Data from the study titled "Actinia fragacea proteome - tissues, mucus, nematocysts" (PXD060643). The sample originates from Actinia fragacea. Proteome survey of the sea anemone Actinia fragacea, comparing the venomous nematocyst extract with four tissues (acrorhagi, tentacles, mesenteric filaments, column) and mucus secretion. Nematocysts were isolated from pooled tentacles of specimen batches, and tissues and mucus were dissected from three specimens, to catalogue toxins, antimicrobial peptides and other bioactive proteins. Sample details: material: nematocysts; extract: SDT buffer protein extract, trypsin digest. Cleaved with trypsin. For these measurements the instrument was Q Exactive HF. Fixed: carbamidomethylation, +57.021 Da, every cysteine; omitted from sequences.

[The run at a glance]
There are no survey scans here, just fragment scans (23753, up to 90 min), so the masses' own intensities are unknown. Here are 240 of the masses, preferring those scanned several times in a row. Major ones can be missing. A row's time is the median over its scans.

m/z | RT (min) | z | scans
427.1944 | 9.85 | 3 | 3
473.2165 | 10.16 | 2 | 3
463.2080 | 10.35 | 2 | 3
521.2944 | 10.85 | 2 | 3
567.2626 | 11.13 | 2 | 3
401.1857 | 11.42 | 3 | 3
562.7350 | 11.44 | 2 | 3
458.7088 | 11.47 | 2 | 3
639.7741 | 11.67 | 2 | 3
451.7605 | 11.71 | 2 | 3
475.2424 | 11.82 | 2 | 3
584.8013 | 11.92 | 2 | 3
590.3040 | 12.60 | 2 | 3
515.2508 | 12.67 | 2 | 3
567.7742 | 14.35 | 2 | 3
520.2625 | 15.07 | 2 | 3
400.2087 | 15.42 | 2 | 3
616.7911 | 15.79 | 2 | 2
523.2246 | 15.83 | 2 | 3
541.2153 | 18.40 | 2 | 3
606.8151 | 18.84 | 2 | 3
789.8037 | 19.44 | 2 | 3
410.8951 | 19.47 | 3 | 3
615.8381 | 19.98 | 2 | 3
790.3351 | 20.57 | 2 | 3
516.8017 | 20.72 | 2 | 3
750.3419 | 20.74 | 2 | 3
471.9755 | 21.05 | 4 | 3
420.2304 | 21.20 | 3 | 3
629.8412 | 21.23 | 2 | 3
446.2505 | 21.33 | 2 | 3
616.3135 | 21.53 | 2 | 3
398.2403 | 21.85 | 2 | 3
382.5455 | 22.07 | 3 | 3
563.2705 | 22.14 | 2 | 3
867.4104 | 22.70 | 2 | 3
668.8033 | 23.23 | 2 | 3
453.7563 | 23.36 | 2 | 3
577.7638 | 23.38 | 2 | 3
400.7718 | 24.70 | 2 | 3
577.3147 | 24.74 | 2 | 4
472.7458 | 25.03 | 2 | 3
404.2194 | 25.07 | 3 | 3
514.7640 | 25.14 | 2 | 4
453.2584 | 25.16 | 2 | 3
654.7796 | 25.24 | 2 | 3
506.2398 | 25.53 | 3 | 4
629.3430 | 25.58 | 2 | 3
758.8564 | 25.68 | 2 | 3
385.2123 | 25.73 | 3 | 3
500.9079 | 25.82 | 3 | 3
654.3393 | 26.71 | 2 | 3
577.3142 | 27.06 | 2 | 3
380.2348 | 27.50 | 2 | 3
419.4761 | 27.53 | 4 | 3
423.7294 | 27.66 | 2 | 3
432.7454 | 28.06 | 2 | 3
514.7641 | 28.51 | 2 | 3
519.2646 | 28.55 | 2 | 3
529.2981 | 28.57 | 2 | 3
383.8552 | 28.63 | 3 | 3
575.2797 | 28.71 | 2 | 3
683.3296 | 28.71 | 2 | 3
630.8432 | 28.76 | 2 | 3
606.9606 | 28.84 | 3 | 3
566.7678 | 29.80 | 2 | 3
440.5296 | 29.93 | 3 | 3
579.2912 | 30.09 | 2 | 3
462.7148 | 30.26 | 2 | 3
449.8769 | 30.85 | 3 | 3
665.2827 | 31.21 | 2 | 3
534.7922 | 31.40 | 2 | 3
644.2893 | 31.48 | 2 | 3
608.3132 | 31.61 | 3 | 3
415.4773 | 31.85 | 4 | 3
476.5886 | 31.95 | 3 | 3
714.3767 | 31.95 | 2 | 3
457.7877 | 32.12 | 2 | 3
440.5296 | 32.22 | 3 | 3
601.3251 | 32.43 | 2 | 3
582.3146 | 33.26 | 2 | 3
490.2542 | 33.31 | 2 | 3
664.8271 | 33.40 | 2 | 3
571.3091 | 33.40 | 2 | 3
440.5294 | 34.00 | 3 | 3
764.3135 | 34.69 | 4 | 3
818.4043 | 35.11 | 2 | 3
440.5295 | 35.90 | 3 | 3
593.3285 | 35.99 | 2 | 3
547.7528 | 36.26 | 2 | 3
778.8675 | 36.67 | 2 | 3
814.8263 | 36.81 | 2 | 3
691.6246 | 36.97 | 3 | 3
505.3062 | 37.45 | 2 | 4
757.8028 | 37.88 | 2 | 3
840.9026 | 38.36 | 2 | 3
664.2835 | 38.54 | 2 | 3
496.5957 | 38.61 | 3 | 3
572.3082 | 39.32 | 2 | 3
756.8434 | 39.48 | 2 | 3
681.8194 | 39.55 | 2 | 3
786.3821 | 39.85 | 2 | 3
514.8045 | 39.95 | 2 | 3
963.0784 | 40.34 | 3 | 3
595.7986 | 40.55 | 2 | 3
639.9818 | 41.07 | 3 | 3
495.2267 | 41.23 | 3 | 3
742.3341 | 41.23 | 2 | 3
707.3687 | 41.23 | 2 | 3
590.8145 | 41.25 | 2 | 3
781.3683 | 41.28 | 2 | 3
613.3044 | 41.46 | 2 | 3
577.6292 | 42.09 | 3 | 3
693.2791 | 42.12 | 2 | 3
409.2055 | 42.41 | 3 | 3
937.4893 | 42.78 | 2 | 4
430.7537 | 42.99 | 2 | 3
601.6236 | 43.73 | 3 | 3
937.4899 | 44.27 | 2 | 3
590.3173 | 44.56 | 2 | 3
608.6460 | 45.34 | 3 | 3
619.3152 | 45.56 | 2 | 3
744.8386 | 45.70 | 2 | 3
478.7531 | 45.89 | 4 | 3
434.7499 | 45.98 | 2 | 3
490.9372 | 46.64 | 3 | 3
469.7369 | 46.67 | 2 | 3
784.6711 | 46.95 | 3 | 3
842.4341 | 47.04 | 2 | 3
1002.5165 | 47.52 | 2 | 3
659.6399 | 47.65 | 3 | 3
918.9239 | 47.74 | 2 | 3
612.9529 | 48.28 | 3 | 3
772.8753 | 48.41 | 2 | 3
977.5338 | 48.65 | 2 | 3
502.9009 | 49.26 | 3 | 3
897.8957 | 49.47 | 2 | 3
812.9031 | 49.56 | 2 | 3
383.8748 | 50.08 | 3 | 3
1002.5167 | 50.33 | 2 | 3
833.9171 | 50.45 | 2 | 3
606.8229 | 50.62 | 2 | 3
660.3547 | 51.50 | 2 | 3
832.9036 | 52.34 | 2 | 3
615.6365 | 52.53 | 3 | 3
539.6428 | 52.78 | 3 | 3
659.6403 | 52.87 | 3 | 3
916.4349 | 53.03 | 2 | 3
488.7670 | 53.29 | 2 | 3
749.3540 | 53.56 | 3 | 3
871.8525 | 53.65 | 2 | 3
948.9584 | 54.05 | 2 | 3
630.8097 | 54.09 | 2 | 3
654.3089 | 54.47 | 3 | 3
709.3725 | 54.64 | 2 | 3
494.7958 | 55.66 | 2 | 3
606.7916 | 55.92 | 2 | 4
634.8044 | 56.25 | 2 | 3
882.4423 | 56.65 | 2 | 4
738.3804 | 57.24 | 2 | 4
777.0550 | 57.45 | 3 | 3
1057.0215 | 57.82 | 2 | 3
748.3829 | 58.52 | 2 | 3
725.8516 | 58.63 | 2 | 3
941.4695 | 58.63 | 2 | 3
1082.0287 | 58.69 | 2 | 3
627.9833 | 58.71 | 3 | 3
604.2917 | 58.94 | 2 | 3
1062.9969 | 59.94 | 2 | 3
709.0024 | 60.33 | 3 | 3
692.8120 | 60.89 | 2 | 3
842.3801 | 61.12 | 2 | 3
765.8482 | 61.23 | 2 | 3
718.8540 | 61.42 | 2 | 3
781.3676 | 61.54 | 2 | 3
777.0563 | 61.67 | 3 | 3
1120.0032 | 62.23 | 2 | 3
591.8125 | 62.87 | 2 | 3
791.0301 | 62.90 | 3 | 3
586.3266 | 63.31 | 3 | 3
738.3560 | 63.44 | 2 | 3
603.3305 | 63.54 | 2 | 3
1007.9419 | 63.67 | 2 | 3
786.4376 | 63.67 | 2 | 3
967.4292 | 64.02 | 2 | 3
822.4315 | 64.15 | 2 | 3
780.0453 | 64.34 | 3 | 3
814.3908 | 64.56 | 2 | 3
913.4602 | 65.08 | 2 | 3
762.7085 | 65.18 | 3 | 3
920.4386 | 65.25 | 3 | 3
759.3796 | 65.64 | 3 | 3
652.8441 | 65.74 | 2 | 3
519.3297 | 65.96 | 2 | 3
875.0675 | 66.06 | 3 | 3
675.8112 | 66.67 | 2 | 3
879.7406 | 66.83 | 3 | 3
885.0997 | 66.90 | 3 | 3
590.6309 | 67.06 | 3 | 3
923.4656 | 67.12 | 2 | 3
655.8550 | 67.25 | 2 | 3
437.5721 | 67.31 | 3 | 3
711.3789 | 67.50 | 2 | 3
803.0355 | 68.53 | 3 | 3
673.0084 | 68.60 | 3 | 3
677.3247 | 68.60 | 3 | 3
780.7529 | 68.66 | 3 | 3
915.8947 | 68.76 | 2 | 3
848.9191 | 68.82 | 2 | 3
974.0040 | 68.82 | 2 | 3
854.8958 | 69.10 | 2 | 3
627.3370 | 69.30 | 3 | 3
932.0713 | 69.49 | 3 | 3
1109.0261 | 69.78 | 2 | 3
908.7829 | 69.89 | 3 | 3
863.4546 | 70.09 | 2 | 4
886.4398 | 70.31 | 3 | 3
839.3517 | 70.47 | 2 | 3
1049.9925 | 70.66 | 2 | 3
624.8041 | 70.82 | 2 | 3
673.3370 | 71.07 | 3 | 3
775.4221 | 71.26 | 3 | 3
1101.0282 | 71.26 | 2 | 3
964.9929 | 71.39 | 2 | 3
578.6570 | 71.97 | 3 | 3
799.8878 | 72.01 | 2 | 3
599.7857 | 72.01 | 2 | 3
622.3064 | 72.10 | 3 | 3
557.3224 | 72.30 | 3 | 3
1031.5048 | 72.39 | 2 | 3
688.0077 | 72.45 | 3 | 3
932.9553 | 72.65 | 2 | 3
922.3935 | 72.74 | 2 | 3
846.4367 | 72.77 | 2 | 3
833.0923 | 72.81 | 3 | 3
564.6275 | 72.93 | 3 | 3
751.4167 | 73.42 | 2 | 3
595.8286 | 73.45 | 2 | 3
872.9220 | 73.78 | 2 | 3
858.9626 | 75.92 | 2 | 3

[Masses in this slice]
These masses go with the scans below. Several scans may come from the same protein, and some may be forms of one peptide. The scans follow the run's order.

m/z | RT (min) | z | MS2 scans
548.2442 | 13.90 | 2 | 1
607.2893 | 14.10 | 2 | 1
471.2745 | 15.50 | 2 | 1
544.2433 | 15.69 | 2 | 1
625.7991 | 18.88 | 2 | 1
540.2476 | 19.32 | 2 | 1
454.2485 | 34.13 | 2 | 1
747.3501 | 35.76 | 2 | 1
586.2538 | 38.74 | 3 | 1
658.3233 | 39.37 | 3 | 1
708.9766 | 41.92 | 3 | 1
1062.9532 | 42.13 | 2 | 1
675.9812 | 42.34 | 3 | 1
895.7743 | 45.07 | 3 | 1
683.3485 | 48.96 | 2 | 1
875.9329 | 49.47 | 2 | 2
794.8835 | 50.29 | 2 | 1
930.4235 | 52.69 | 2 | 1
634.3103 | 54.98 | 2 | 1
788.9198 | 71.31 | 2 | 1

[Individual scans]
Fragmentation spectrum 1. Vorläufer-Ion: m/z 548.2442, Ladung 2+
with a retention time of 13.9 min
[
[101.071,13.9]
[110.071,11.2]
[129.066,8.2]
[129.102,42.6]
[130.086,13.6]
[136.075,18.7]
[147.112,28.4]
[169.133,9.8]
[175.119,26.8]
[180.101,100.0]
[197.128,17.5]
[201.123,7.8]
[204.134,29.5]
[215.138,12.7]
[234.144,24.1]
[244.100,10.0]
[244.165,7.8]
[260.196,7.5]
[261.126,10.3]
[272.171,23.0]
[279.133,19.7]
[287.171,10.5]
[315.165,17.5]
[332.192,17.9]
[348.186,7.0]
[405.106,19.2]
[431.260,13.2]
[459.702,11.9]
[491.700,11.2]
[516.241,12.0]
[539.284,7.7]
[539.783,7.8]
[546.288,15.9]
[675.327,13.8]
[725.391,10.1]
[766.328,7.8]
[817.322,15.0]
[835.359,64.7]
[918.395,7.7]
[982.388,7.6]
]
Peaks accounted for:
- 147.112: y1
- 204.134: y2
- 332.192: y3
- 431.260: y4
- 546.288: y5
- 675.327: y6
- 835.359: y7
- 982.388: y8
- 491.700: y8++
- 261.126: b2
- 129.102: y1-H2O
- 130.086: y1-NH3
- 315.165: y3-NH3
- 918.395: y8-CH4SO
- 459.702: y8-CH4SO++
- 197.128: b2-CH4SO
- 516.241: precursor-CH4SO++
- 405.106: int CED
- 101.071: imm. Q
Assignment: LM[+15.9949]CEDVQGK (confident, 99%)
Source protein: Small ribosomal subunit protein eS1 (LOC116287354, A0A6P8H362, Actinia tenebrosa)

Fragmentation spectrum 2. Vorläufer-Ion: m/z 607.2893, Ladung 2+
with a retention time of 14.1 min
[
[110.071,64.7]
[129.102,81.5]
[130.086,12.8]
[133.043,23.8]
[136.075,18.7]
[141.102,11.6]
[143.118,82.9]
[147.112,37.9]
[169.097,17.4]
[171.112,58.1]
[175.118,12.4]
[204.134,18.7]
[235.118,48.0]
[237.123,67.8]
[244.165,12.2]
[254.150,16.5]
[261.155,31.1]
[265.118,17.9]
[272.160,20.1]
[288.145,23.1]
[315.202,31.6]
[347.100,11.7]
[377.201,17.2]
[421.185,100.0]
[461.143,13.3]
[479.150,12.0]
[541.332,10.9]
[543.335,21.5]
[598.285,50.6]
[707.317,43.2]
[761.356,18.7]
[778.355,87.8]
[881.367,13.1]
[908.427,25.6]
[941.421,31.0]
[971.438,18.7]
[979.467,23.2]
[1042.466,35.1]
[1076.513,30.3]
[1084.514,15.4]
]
Peaks accounted for:
- 147.112: y1
- 315.202: y3
- 761.356: y7
- 908.427: y8
- 979.467: y9
- 1076.513: y10
- 235.118: b2
- 129.102: y1-H2O
- 130.086: y1-NH3
- 288.145: b3-H2O
- 881.367: b8-H2O
- 598.285: precursor-H2O++
- 110.071: imm. H
- 133.043: imm. C(cam)
Assignment: HPAFANTCPAK (probable, 90%)
Source protein: Chloride intracellular channel exc-4-like (LOC116305270, A0A6P8IYY3, Actinia tenebrosa)

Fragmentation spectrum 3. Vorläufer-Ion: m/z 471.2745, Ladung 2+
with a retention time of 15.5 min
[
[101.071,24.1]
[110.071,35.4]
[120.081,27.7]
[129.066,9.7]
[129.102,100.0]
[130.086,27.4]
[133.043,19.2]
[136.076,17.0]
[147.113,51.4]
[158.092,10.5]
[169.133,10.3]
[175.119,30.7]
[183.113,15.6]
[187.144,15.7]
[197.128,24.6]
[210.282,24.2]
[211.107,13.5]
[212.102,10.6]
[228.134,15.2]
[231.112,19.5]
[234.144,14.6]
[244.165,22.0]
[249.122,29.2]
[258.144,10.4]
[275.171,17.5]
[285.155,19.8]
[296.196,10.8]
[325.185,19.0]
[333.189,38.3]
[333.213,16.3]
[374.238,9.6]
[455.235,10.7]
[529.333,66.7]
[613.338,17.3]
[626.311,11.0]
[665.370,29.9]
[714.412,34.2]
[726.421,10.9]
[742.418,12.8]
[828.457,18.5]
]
Peaks accounted for:
- 147.113: y1
- 234.144: y2
- 333.213: y3
- 529.333: y5
- 714.412: y7
- 828.457: y8
- 228.134: b2
- 285.155: b3
- 129.102: y1-H2O
- 130.086: y1-NH3
- 211.107: b2-NH3
- 296.196: int PVV
- 325.185: int QPV
- 101.071: imm. Q
Assignment: LNGQPVVSK (confident, 99%)
Source protein: Membrane-associated guanylate kinase, WW and PDZ domain-containing protein 3-like (LOC116295259, A0A6P8HTZ1, Actinia tenebrosa)

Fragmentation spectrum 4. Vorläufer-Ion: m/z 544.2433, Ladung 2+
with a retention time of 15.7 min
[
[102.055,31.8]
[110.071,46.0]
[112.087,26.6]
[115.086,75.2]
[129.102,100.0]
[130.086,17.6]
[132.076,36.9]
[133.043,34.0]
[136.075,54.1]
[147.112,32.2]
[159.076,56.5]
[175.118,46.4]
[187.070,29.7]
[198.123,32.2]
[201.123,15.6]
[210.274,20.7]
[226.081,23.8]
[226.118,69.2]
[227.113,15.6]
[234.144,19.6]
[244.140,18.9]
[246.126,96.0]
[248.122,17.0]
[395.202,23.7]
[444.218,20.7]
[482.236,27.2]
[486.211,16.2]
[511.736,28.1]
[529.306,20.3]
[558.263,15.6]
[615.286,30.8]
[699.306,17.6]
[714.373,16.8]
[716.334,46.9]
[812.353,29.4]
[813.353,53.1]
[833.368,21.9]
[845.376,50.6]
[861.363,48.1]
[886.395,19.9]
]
Peaks accounted for:
- 175.118: y1
- 395.202: y3
- 558.263: y4
- 615.286: y5
- 716.334: y6
- 845.376: y7
- 699.306: y6-NH3
- 226.081: b2-NH3
- 102.055: imm. E
- 112.087: imm. R-NH3
- 136.075: imm. Y
Assignment: NQETGYGYR (confident, 99%)
Source protein: Membrane-associated guanylate kinase, WW and PDZ domain-containing protein 3-like (LOC116295259, A0A6P8HTZ1, Actinia tenebrosa)

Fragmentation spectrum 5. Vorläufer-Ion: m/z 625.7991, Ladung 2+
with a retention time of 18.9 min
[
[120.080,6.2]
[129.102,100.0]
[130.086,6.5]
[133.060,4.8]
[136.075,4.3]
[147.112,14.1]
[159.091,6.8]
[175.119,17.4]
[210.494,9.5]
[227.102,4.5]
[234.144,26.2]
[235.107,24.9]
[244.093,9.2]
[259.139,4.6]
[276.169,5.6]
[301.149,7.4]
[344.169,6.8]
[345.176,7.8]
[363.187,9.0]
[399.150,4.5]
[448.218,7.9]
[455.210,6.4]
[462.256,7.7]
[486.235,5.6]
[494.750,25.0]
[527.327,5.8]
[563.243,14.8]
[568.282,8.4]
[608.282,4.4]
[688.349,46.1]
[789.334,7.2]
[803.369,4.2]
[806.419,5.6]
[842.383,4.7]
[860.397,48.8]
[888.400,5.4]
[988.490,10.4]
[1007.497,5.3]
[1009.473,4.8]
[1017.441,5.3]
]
Peaks accounted for:
- 147.112: y1
- 234.144: y2
- 363.187: y3
- 462.256: y4
- 688.349: y6
- 803.369: y7
- 860.397: y8
- 988.490: y9
- 494.750: y9++
- 568.282: y10++
- 448.218: b4
- 563.243: b5
- 789.334: b7
- 888.400: b8
- 1017.441: b9
- 129.102: y1-H2O
- 130.086: y1-NH3
- 345.176: y3-H2O
- 842.383: y8-H2O
- 486.235: y9-NH3++
- 235.107: a2
- 227.102: int PE
- 276.169: int FK
- 301.149: int KGD
- 399.150: int GDPE
- 455.210: int PEVE
- 120.080: imm. F
Assignment: DFKGDPEVESK (confident, 99%)
Source protein: Uncharacterized protein LOC116308981 (LOC116308981, A0A6P8J6G1, Actinia tenebrosa)

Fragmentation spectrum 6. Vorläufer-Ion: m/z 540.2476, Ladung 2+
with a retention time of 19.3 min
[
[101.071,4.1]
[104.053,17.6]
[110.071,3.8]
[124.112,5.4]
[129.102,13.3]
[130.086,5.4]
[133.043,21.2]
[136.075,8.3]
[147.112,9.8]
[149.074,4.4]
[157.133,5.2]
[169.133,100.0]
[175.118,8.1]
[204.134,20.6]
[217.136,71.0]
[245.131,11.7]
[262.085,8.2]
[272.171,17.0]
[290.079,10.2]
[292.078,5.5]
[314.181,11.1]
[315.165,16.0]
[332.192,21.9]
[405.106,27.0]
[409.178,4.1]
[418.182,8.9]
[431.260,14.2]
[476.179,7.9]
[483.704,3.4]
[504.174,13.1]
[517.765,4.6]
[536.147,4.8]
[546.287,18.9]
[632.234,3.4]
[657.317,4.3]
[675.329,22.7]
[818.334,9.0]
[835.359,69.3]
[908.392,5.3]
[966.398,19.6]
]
Compared with scan 1, this peptide measures about 15.99 Da lighter. Shared peaks include that scan's y1, y2, y3, y4, y5, y6 and y7. Shifted by that mass, divided by the ion's charge: that scan's b2 to 245.131, y8 to 966.398, y8++ to 483.704.
Peaks accounted for:
- 147.112: y1
- 204.134: y2
- 332.192: y3
- 431.260: y4
- 546.287: y5
- 675.329: y6
- 835.359: y7
- 418.182: y7++
- 966.398: y8
- 483.704: y8++
- 245.131: b2
- 129.102: y1-H2O
- 130.086: y1-NH3
- 314.181: y3-H2O
- 315.165: y3-NH3
- 657.317: y6-H2O
- 818.334: y7-NH3
- 409.178: y7-H2O++
- 217.136: a2
- 262.085: int CE-CO
- 290.079: int CE
- 292.078: int MC
- 405.106: int CED
- 504.174: int CEDV
- 536.147: int MCED
- 101.071: imm. Q
- 104.053: imm. M
- 133.043: imm. C(cam)
Assignment: LMCEDVQGK (confident, 99%)
Source protein: Small ribosomal subunit protein eS1 (LOC116287354, A0A6P8H362, Actinia tenebrosa)

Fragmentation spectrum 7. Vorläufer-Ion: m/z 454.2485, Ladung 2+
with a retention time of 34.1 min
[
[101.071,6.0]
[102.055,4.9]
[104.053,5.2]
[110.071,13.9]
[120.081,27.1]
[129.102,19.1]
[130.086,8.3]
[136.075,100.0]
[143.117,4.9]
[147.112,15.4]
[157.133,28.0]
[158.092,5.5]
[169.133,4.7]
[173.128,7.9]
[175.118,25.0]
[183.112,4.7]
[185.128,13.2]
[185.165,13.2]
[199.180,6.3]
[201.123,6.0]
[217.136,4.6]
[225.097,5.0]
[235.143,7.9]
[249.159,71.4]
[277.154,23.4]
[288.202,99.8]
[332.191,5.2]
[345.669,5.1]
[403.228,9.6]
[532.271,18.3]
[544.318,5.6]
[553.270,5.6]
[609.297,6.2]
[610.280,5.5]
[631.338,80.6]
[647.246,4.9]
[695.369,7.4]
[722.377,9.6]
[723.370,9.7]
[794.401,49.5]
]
Peaks accounted for:
- 175.118: y1
- 288.202: y2
- 403.228: y3
- 532.271: y4
- 631.338: y5
- 794.401: y6
- 277.154: b2
- 158.092: y1-NH3
- 249.159: a2
- 102.055: imm. E
- 136.075: imm. Y
Assignment: IYVEDIR (confident, 99%)
Source protein: 5-oxoprolinase-like (LOC116292573, A0A6P8HIV0, Actinia tenebrosa)

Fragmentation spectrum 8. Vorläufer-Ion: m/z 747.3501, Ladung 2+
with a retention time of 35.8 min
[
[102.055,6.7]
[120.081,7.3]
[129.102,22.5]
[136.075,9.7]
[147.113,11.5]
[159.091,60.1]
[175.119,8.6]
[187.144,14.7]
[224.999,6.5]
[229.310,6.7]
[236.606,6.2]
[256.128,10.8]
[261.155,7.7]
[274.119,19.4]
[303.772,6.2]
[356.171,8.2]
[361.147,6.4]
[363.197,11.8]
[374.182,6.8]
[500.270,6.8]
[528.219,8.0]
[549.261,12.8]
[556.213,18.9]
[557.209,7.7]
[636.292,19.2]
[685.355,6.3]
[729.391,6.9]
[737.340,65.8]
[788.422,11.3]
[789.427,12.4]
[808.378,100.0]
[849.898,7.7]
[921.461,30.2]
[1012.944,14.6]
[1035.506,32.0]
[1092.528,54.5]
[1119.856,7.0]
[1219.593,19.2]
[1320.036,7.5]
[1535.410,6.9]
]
Peaks accounted for:
- 175.119: y1
- 363.197: y3
- 549.261: y5
- 636.292: y6
- 737.340: y7
- 808.378: y8
- 921.461: y9
- 1035.506: y10
- 1092.528: y11
- 556.213: b6-NH3
- 274.119: int SW
- 102.055: imm. E
- 159.091: imm. W
Assignment: AGSWGNLATSGESTR (confident, 99%)
Source protein: Membrane-associated guanylate kinase, WW and PDZ domain-containing protein 3-like (LOC116295259, A0A6P8HTZ1, Actinia tenebrosa)

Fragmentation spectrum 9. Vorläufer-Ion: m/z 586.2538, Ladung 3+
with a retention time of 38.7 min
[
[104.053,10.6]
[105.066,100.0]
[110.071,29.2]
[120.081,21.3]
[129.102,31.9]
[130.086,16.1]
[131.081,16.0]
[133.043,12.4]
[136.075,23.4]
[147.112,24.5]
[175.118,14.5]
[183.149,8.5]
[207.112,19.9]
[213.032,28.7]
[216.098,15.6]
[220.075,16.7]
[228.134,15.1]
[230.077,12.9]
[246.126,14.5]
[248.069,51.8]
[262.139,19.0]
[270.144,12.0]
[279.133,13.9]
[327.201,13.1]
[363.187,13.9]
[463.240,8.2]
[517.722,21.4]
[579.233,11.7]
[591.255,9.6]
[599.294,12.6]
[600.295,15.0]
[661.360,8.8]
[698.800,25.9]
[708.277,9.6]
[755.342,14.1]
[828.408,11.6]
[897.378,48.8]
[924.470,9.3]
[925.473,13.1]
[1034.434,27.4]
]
Peaks accounted for:
- 147.112: y1
- 262.139: y2
- 363.187: y3
- 897.378: y8
- 1034.434: y9
- 517.722: y9++
- 591.255: y10++
- 698.800: y12++
- 755.342: y13++
- 248.069: b2
- 129.102: y1-H2O
- 130.086: y1-NH3
- 220.075: a2
- 216.098: int TN
- 104.053: imm. M
- 110.071: imm. H
- 120.081: imm. F
- 133.043: imm. C(cam)
Assignment: SCLTNFHGMNMTTDK (confident, 99%)
Source protein: Small ribosomal subunit protein eS1 (LOC116287354, A0A6P8H362, Actinia tenebrosa)

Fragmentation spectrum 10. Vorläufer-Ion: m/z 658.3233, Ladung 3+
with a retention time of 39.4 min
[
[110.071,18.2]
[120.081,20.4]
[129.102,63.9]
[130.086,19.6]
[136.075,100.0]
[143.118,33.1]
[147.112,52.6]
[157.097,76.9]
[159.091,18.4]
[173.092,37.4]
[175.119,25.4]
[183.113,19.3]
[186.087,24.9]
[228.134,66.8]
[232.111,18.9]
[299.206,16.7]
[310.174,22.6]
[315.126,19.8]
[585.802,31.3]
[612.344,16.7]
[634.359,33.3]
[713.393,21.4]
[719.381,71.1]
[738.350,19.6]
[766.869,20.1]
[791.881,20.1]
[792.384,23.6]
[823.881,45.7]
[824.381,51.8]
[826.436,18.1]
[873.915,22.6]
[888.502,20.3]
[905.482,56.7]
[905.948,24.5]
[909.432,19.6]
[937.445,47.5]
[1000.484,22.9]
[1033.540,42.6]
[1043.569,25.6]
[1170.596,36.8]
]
Peaks accounted for:
- 175.119: y1
- 719.381: y7
- 905.482: y9
- 1033.540: y10
- 1170.596: y11
- 585.802: y11++
- 823.881: y15++
- 937.445: y18++
- 157.097: b2
- 228.134: b3
- 791.881: y15-CH4SO++
- 129.102: a2
- 110.071: imm. H
- 136.075: imm. Y
- 792.384: y15-CH4SO++ 13C
- 824.381: y15++ 13C
Assignment: VGAVDM[+15.9949]DVHQSVGGPYGIR (confident, 99%)
Source protein: protein disulfide-isomerase (LOC116298807, A0A6P8I3T1, Actinia tenebrosa)

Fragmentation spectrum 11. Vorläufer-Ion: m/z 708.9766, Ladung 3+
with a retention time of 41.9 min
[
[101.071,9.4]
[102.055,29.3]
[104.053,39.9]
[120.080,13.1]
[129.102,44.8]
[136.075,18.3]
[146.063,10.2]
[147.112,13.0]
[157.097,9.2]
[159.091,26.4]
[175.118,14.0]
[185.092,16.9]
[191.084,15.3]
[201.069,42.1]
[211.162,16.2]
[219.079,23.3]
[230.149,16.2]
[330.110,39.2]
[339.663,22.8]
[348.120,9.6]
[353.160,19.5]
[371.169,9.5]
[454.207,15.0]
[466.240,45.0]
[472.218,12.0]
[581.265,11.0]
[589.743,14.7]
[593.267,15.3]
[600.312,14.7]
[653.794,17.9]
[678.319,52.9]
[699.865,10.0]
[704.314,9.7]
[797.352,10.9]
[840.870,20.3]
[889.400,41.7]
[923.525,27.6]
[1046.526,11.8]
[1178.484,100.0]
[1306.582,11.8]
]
Peaks accounted for:
- 175.118: y1
- 466.240: y4
- 581.265: y5
- 678.319: y6
- 339.663: y6++
- 1178.484: y10
- 589.743: y10++
- 1306.582: y11
- 653.794: y11++
- 704.314: y12++
- 797.352: y13++
- 840.870: y14++
- 889.400: y15++
- 593.267: y15+++
- 219.079: b2
- 348.120: b3
- 201.069: b2-H2O
- 330.110: b3-H2O
- 191.084: a2
- 157.097: int PS-CO
- 185.092: int PS
- 230.149: int TK
- 353.160: int PSW-H2O
- 371.169: int PSW
- 472.218: int PSWT
- 600.312: int PSWTK
- 102.055: imm. E
- 104.053: imm. M
- 120.080: imm. F
- 159.091: imm. W
Assignment: MSEPSWTKPECNPDGSFR (confident, 99%)
Source protein: Uncharacterized protein LOC116308981 (LOC116308981, A0A6P8J6G1, Actinia tenebrosa)

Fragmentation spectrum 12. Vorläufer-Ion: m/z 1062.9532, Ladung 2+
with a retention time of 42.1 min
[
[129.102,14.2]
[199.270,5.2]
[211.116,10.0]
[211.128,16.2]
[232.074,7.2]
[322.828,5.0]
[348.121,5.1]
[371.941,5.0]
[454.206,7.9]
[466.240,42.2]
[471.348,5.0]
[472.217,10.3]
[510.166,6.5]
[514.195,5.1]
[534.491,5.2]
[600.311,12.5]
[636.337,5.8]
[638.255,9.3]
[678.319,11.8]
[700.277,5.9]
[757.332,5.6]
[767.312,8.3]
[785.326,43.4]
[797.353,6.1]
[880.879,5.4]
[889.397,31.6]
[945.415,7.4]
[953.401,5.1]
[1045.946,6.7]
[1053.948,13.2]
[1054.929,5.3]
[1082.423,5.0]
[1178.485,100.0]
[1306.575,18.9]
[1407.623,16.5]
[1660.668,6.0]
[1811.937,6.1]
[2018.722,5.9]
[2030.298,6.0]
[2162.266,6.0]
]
The same neutral mass as scan 11, in a different charge state and at about the same time. Shared peaks include that scan's b3, y4, y6, y10, y11, y13++ and y15++.
Peaks accounted for:
- 466.240: y4
- 678.319: y6
- 1178.485: y10
- 1306.575: y11
- 1407.623: y12
- 797.353: y13++
- 889.397: y15++
- 348.121: b3
- 880.879: y15-NH3++
- 945.415: y16-NH3++
- 514.195: b5-H2O
- 700.277: b6-H2O
- 1053.948: precursor-H2O++
- 472.217: int PSWT
- 600.311: int PSWTK
Assignment: MSEPSWTKPECNPDGSFR (probable, 90%)
Source protein: Uncharacterized protein LOC116308981 (LOC116308981, A0A6P8J6G1, Actinia tenebrosa)

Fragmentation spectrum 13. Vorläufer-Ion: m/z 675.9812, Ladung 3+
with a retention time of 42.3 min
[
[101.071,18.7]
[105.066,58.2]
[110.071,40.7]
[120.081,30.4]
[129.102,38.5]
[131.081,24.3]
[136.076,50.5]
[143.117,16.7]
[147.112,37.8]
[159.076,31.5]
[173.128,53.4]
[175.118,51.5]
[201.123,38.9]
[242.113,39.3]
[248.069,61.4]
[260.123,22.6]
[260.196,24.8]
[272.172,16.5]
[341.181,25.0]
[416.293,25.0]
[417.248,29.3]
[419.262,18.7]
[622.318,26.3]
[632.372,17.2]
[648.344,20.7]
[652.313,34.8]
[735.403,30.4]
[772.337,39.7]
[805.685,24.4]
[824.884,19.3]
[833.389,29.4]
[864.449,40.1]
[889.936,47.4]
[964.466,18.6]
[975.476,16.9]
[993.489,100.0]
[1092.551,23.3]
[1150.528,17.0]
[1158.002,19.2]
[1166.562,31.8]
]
Relative to scan 9, the neutral mass is about 269.18 Da heavier. Shared peaks include that scan's b2. Moved by the same mass, divided by the ion's charge: scan 9's y1 to 416.293 (y3 here), y3 to 632.372 (y5 here), y8 to 1166.562 (y10 here), y9++ to 652.313 (y11++ here), y12++ to 833.389 (y14++ here).
Peaks accounted for:
- 175.118: y1
- 416.293: y3
- 632.372: y5
- 1166.562: y10
- 652.313: y11++
- 833.389: y14++
- 889.936: y15++
- 248.069: b2
- 824.884: y14-NH3++
- 110.071: imm. H
- 120.081: imm. F
Assignment: SCLTNFHGMNMTTDKLR (confident, 99%)
Source protein: Small ribosomal subunit protein eS1 (LOC116287354, A0A6P8H362, Actinia tenebrosa)
Probably mixed in: SATVEELSGTMVK (2+), giving y1 147.112, b2 159.076, b3 260.123, y6 622.318, y7 735.403, y8 864.449, y9 993.489, y10 1092.551

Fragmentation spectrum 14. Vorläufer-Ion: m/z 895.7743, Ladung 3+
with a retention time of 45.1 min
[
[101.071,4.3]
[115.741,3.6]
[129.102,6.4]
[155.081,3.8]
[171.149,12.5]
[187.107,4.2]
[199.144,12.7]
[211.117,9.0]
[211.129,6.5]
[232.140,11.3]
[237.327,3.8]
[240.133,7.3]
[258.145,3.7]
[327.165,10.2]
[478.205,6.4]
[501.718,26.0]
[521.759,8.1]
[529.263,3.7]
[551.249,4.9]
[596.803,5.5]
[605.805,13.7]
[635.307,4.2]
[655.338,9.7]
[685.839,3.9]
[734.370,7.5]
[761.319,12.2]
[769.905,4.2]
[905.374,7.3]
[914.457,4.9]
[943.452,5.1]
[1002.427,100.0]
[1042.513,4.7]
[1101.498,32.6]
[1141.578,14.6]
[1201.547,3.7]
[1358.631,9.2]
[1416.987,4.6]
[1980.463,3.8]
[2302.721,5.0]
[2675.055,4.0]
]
Peaks accounted for:
- 232.140: y2
- 478.205: y4
- 761.319: y7
- 905.374: y9
- 1002.427: y10
- 501.718: y10++
- 1101.498: y11
- 551.249: y11++
- 1358.631: y14
- 199.144: b2
- 914.457: b9
- 1042.513: b10
- 521.759: b10++
- 1141.578: b11
- 605.805: b12-H2O++
- 655.338: b13-H2O++
- 734.370: b15-H2O++
- 171.149: a2
- 155.081: int PG
- 187.107: int VS
- 240.133: int KE-H2O
- 258.145: int KE
- 101.071: imm. Q
Assignment: VVGGKEENTQVSVGTVVPGSPADMDGR (probable, 90%)
Source protein: Membrane-associated guanylate kinase, WW and PDZ domain-containing protein 3-like (LOC116295259, A0A6P8HTZ1, Actinia tenebrosa)

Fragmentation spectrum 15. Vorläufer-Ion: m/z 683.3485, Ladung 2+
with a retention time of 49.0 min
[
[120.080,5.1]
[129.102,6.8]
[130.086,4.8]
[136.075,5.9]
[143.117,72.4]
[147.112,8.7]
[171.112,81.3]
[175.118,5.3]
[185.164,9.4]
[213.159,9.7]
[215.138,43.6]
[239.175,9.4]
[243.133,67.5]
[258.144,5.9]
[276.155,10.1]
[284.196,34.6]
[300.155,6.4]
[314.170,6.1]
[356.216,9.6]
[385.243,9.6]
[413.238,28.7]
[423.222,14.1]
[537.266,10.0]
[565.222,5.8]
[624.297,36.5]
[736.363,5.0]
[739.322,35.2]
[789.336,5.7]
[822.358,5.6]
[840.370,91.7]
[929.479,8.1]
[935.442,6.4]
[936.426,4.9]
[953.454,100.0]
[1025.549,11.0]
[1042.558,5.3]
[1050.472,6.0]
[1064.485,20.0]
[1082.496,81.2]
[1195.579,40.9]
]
Peaks accounted for:
- 147.112: y1
- 276.155: y2
- 423.222: y3
- 537.266: y4
- 624.297: y5
- 739.322: y6
- 840.370: y7
- 953.454: y8
- 1082.496: y9
- 1195.579: y10
- 171.112: b2
- 284.196: b3
- 413.238: b4
- 129.102: y1-H2O
- 130.086: y1-NH3
- 258.144: y2-H2O
- 822.358: y7-H2O
- 935.442: y8-H2O
- 936.426: y8-NH3
- 1064.485: y9-H2O
- 143.117: a2
- 385.243: a4
- 185.164: int VI-CO
- 213.159: int VI
- 215.138: int LT
- 243.133: int IE
- 356.216: int IEL
- 120.080: imm. F
Assignment: AVIELTDSNFEK (confident, 99%)
Source protein: protein disulfide-isomerase (LOC116298807, A0A6P8I3T1, Actinia tenebrosa)

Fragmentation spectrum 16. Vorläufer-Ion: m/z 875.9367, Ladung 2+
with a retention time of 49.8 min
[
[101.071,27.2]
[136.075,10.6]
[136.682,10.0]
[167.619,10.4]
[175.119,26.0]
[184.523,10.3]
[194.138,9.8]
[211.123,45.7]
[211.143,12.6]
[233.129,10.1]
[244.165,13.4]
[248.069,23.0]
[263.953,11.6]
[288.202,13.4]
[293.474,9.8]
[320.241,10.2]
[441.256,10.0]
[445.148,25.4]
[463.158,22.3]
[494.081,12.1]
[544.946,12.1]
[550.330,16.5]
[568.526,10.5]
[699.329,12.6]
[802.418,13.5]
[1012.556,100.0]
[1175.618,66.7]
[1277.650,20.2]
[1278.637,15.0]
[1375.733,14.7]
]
Peaks accounted for:
- 175.119: y1
- 288.202: y2
- 550.330: y4
- 802.418: y6
- 1012.556: y8
- 1175.618: y9
- 1375.733: y11
- 248.069: b2
- 463.158: b4
- 445.148: b4-H2O
- 211.143: int PL
- 101.071: imm. Q
- 136.075: imm. Y
Assignment: SCQSIYPLHDVYIR (confident, 99%)
Source protein: Small ribosomal subunit protein eS1 (LOC116287354, A0A6P8H362, Actinia tenebrosa)

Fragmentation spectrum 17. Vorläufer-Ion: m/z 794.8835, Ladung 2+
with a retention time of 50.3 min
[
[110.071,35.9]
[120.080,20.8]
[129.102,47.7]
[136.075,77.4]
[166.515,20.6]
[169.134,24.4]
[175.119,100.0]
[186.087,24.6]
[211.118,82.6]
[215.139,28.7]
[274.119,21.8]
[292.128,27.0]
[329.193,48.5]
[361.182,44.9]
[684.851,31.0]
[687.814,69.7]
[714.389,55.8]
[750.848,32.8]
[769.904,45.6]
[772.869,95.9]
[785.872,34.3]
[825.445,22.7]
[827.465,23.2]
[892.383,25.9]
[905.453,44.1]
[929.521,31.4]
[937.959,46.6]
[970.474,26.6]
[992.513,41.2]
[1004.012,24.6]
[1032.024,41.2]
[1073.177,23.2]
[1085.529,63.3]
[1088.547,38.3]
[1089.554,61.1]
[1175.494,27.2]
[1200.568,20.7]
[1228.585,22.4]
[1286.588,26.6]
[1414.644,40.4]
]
Peaks accounted for: no assignments
Assignment: unknown

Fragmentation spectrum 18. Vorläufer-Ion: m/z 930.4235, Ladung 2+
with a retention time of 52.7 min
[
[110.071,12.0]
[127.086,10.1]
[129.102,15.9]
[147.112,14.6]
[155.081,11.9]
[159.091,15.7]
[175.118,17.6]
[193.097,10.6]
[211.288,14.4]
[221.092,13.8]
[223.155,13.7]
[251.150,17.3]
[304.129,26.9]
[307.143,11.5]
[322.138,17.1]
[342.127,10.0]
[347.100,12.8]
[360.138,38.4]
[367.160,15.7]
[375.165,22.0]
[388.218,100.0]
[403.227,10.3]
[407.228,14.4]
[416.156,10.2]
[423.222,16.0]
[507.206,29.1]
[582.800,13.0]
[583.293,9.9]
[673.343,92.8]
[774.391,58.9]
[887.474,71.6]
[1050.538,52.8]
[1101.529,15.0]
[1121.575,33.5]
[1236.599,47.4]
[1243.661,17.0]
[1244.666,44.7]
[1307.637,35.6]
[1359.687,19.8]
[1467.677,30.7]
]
Peaks accounted for:
- 175.118: y1
- 673.343: y5
- 774.391: y6
- 887.474: y7
- 1050.538: y8
- 1121.575: y9
- 1236.599: y10
- 1307.637: y11
- 1467.677: y12
- 221.092: b2
- 322.138: b3
- 304.129: b3-H2O
- 375.165: b4-H2O
- 193.097: a2
- 347.100: int CAD
Assignment: GYTACADAYLTPCIQR (confident, 99%)
Source protein: 5-oxoprolinase-like (LOC116292573, A0A6P8HIV0, Actinia tenebrosa)

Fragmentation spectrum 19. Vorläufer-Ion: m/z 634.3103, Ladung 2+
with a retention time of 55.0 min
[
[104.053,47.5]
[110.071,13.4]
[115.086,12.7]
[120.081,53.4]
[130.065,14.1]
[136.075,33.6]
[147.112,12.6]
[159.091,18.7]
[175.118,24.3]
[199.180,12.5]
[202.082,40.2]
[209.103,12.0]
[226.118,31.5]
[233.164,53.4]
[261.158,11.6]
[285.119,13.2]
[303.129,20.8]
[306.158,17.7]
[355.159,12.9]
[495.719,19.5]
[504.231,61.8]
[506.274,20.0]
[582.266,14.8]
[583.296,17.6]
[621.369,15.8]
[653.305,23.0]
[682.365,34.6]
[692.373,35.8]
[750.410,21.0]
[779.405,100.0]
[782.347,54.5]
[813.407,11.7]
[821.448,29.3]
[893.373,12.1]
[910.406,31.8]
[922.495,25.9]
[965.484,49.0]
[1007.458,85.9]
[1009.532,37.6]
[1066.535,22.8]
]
Peaks accounted for:
- 175.118: y1
- 306.158: y2
- 582.266: y4
- 653.305: y5
- 782.347: y6
- 910.406: y7
- 1007.458: y8
- 504.231: y8++
- 261.158: b2
- 893.373: y7-NH3
- 495.719: y8-NH3++
- 233.164: a2
- 226.118: int PQ
- 355.159: int PQE
- 104.053: imm. M
- 120.081: imm. F
Assignment: FIPQEAFEMR (confident, 99%)
Source protein: ER membrane protein complex subunit 3 (LOC116297000, A0A6P8HX86, Actinia tenebrosa)

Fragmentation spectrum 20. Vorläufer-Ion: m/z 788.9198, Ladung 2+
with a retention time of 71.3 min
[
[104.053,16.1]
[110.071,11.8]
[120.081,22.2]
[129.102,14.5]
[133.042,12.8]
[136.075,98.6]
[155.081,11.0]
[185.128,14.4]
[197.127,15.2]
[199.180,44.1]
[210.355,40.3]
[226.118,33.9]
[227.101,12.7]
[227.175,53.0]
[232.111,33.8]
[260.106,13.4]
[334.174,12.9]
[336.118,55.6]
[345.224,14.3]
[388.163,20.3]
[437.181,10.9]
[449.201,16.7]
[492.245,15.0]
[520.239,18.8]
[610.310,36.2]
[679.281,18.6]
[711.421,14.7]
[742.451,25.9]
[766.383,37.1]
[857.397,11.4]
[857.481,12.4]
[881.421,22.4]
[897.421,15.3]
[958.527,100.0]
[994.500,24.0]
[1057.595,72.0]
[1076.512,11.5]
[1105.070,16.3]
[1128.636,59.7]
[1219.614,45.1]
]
Peaks accounted for:
- 345.224: y3
- 742.451: y7
- 857.481: y8
- 958.527: y9
- 1057.595: y10
- 1128.636: y11
- 336.118: b3
- 449.201: b4
- 520.239: b5
- 492.245: a5
- 185.128: int LA
- 334.174: int GYL
- 136.075: imm. Y
Assignment: DGYLAVTDANLVLGR (confident, 99%)
Source protein: 5-oxoprolinase-like (LOC116292573, A0A6P8HIV0, Actinia tenebrosa)

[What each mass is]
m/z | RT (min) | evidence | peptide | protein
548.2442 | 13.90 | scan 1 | LM[+15.9949]CEDVQGK | Small ribosomal subunit protein eS1 (A0A6P8H362)
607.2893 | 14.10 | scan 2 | HPAFANTCPAK | Chloride intracellular channel exc-4-like (A0A6P8IYY3)
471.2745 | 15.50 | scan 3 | LNGQPVVSK | Membrane-associated guanylate kinase, WW and PDZ domain-containing protein 3-like (A0A6P8HTZ1)
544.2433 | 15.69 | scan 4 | NQETGYGYR | Membrane-associated guanylate kinase, WW and PDZ domain-containing protein 3-like (A0A6P8HTZ1)
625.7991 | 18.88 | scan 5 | DFKGDPEVESK | Uncharacterized protein LOC116308981 (A0A6P8J6G1)
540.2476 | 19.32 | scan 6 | LMCEDVQGK | Small ribosomal subunit protein eS1 (A0A6P8H362)
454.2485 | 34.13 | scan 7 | IYVEDIR | 5-oxoprolinase-like (A0A6P8HIV0)
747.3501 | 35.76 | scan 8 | AGSWGNLATSGESTR | Membrane-associated guanylate kinase, WW and PDZ domain-containing protein 3-like (A0A6P8HTZ1)
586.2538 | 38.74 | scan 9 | SCLTNFHGMNMTTDK | Small ribosomal subunit protein eS1 (A0A6P8H362)
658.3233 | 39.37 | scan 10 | VGAVDM[+15.9949]DVHQSVGGPYGIR | protein disulfide-isomerase (A0A6P8I3T1)
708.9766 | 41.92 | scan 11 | MSEPSWTKPECNPDGSFR | Uncharacterized protein LOC116308981 (A0A6P8J6G1)
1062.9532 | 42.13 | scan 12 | MSEPSWTKPECNPDGSFR | Uncharacterized protein LOC116308981 (A0A6P8J6G1)
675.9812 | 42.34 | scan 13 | SCLTNFHGMNMTTDKLR | Small ribosomal subunit protein eS1 (A0A6P8H362)
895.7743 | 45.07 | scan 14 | VVGGKEENTQVSVGTVVPGSPADMDGR | Membrane-associated guanylate kinase, WW and PDZ domain-containing protein 3-like (A0A6P8HTZ1)
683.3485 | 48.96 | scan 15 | AVIELTDSNFEK | protein disulfide-isomerase (A0A6P8I3T1)
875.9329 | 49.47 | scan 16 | SCQSIYPLHDVYIR | Small ribosomal subunit protein eS1 (A0A6P8H362)
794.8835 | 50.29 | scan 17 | unassigned | -
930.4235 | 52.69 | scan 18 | GYTACADAYLTPCIQR | 5-oxoprolinase-like (A0A6P8HIV0)
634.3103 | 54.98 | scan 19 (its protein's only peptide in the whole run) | FIPQEAFEMR | ER membrane protein complex subunit 3 (A0A6P8HX86) (rests on one peptide)
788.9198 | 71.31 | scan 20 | DGYLAVTDANLVLGR | 5-oxoprolinase-like (A0A6P8HIV0)

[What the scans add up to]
- Scans 1, 6, 9, 13 and 16: 4 peptides of Small ribosomal subunit protein eS1 (LOC116287354, A0A6P8H362, Actinia tenebrosa). These scans cover residues 85-110 and 199-212 of its 261 residues.
- Scans 3, 4, 8 and 14: 4 peptides of Membrane-associated guanylate kinase, WW and PDZ domain-containing protein 3-like (LOC116295259, A0A6P8HTZ1, Actinia tenebrosa). These scans cover residues 452-460, 700-723 and 769-795 of its 1484 residues.
- Scans 5, 11 and 12: 2 peptides of Uncharacterized protein LOC116308981 (LOC116308981, A0A6P8J6G1, Actinia tenebrosa). These scans cover residues 60-77 and 105-115 of its 396 residues.
- Scans 7, 18 and 20: 3 peptides of 5-oxoprolinase-like (LOC116292573, A0A6P8HIV0, Actinia tenebrosa). These scans cover residues 238-253, 392-406 and 610-616 of its 1234 residues.
- Scans 10 and 15: 2 peptides of protein disulfide-isomerase (LOC116298807, A0A6P8I3T1, Actinia tenebrosa). These scans cover residues 77-95 and 158-169 of its 439 residues.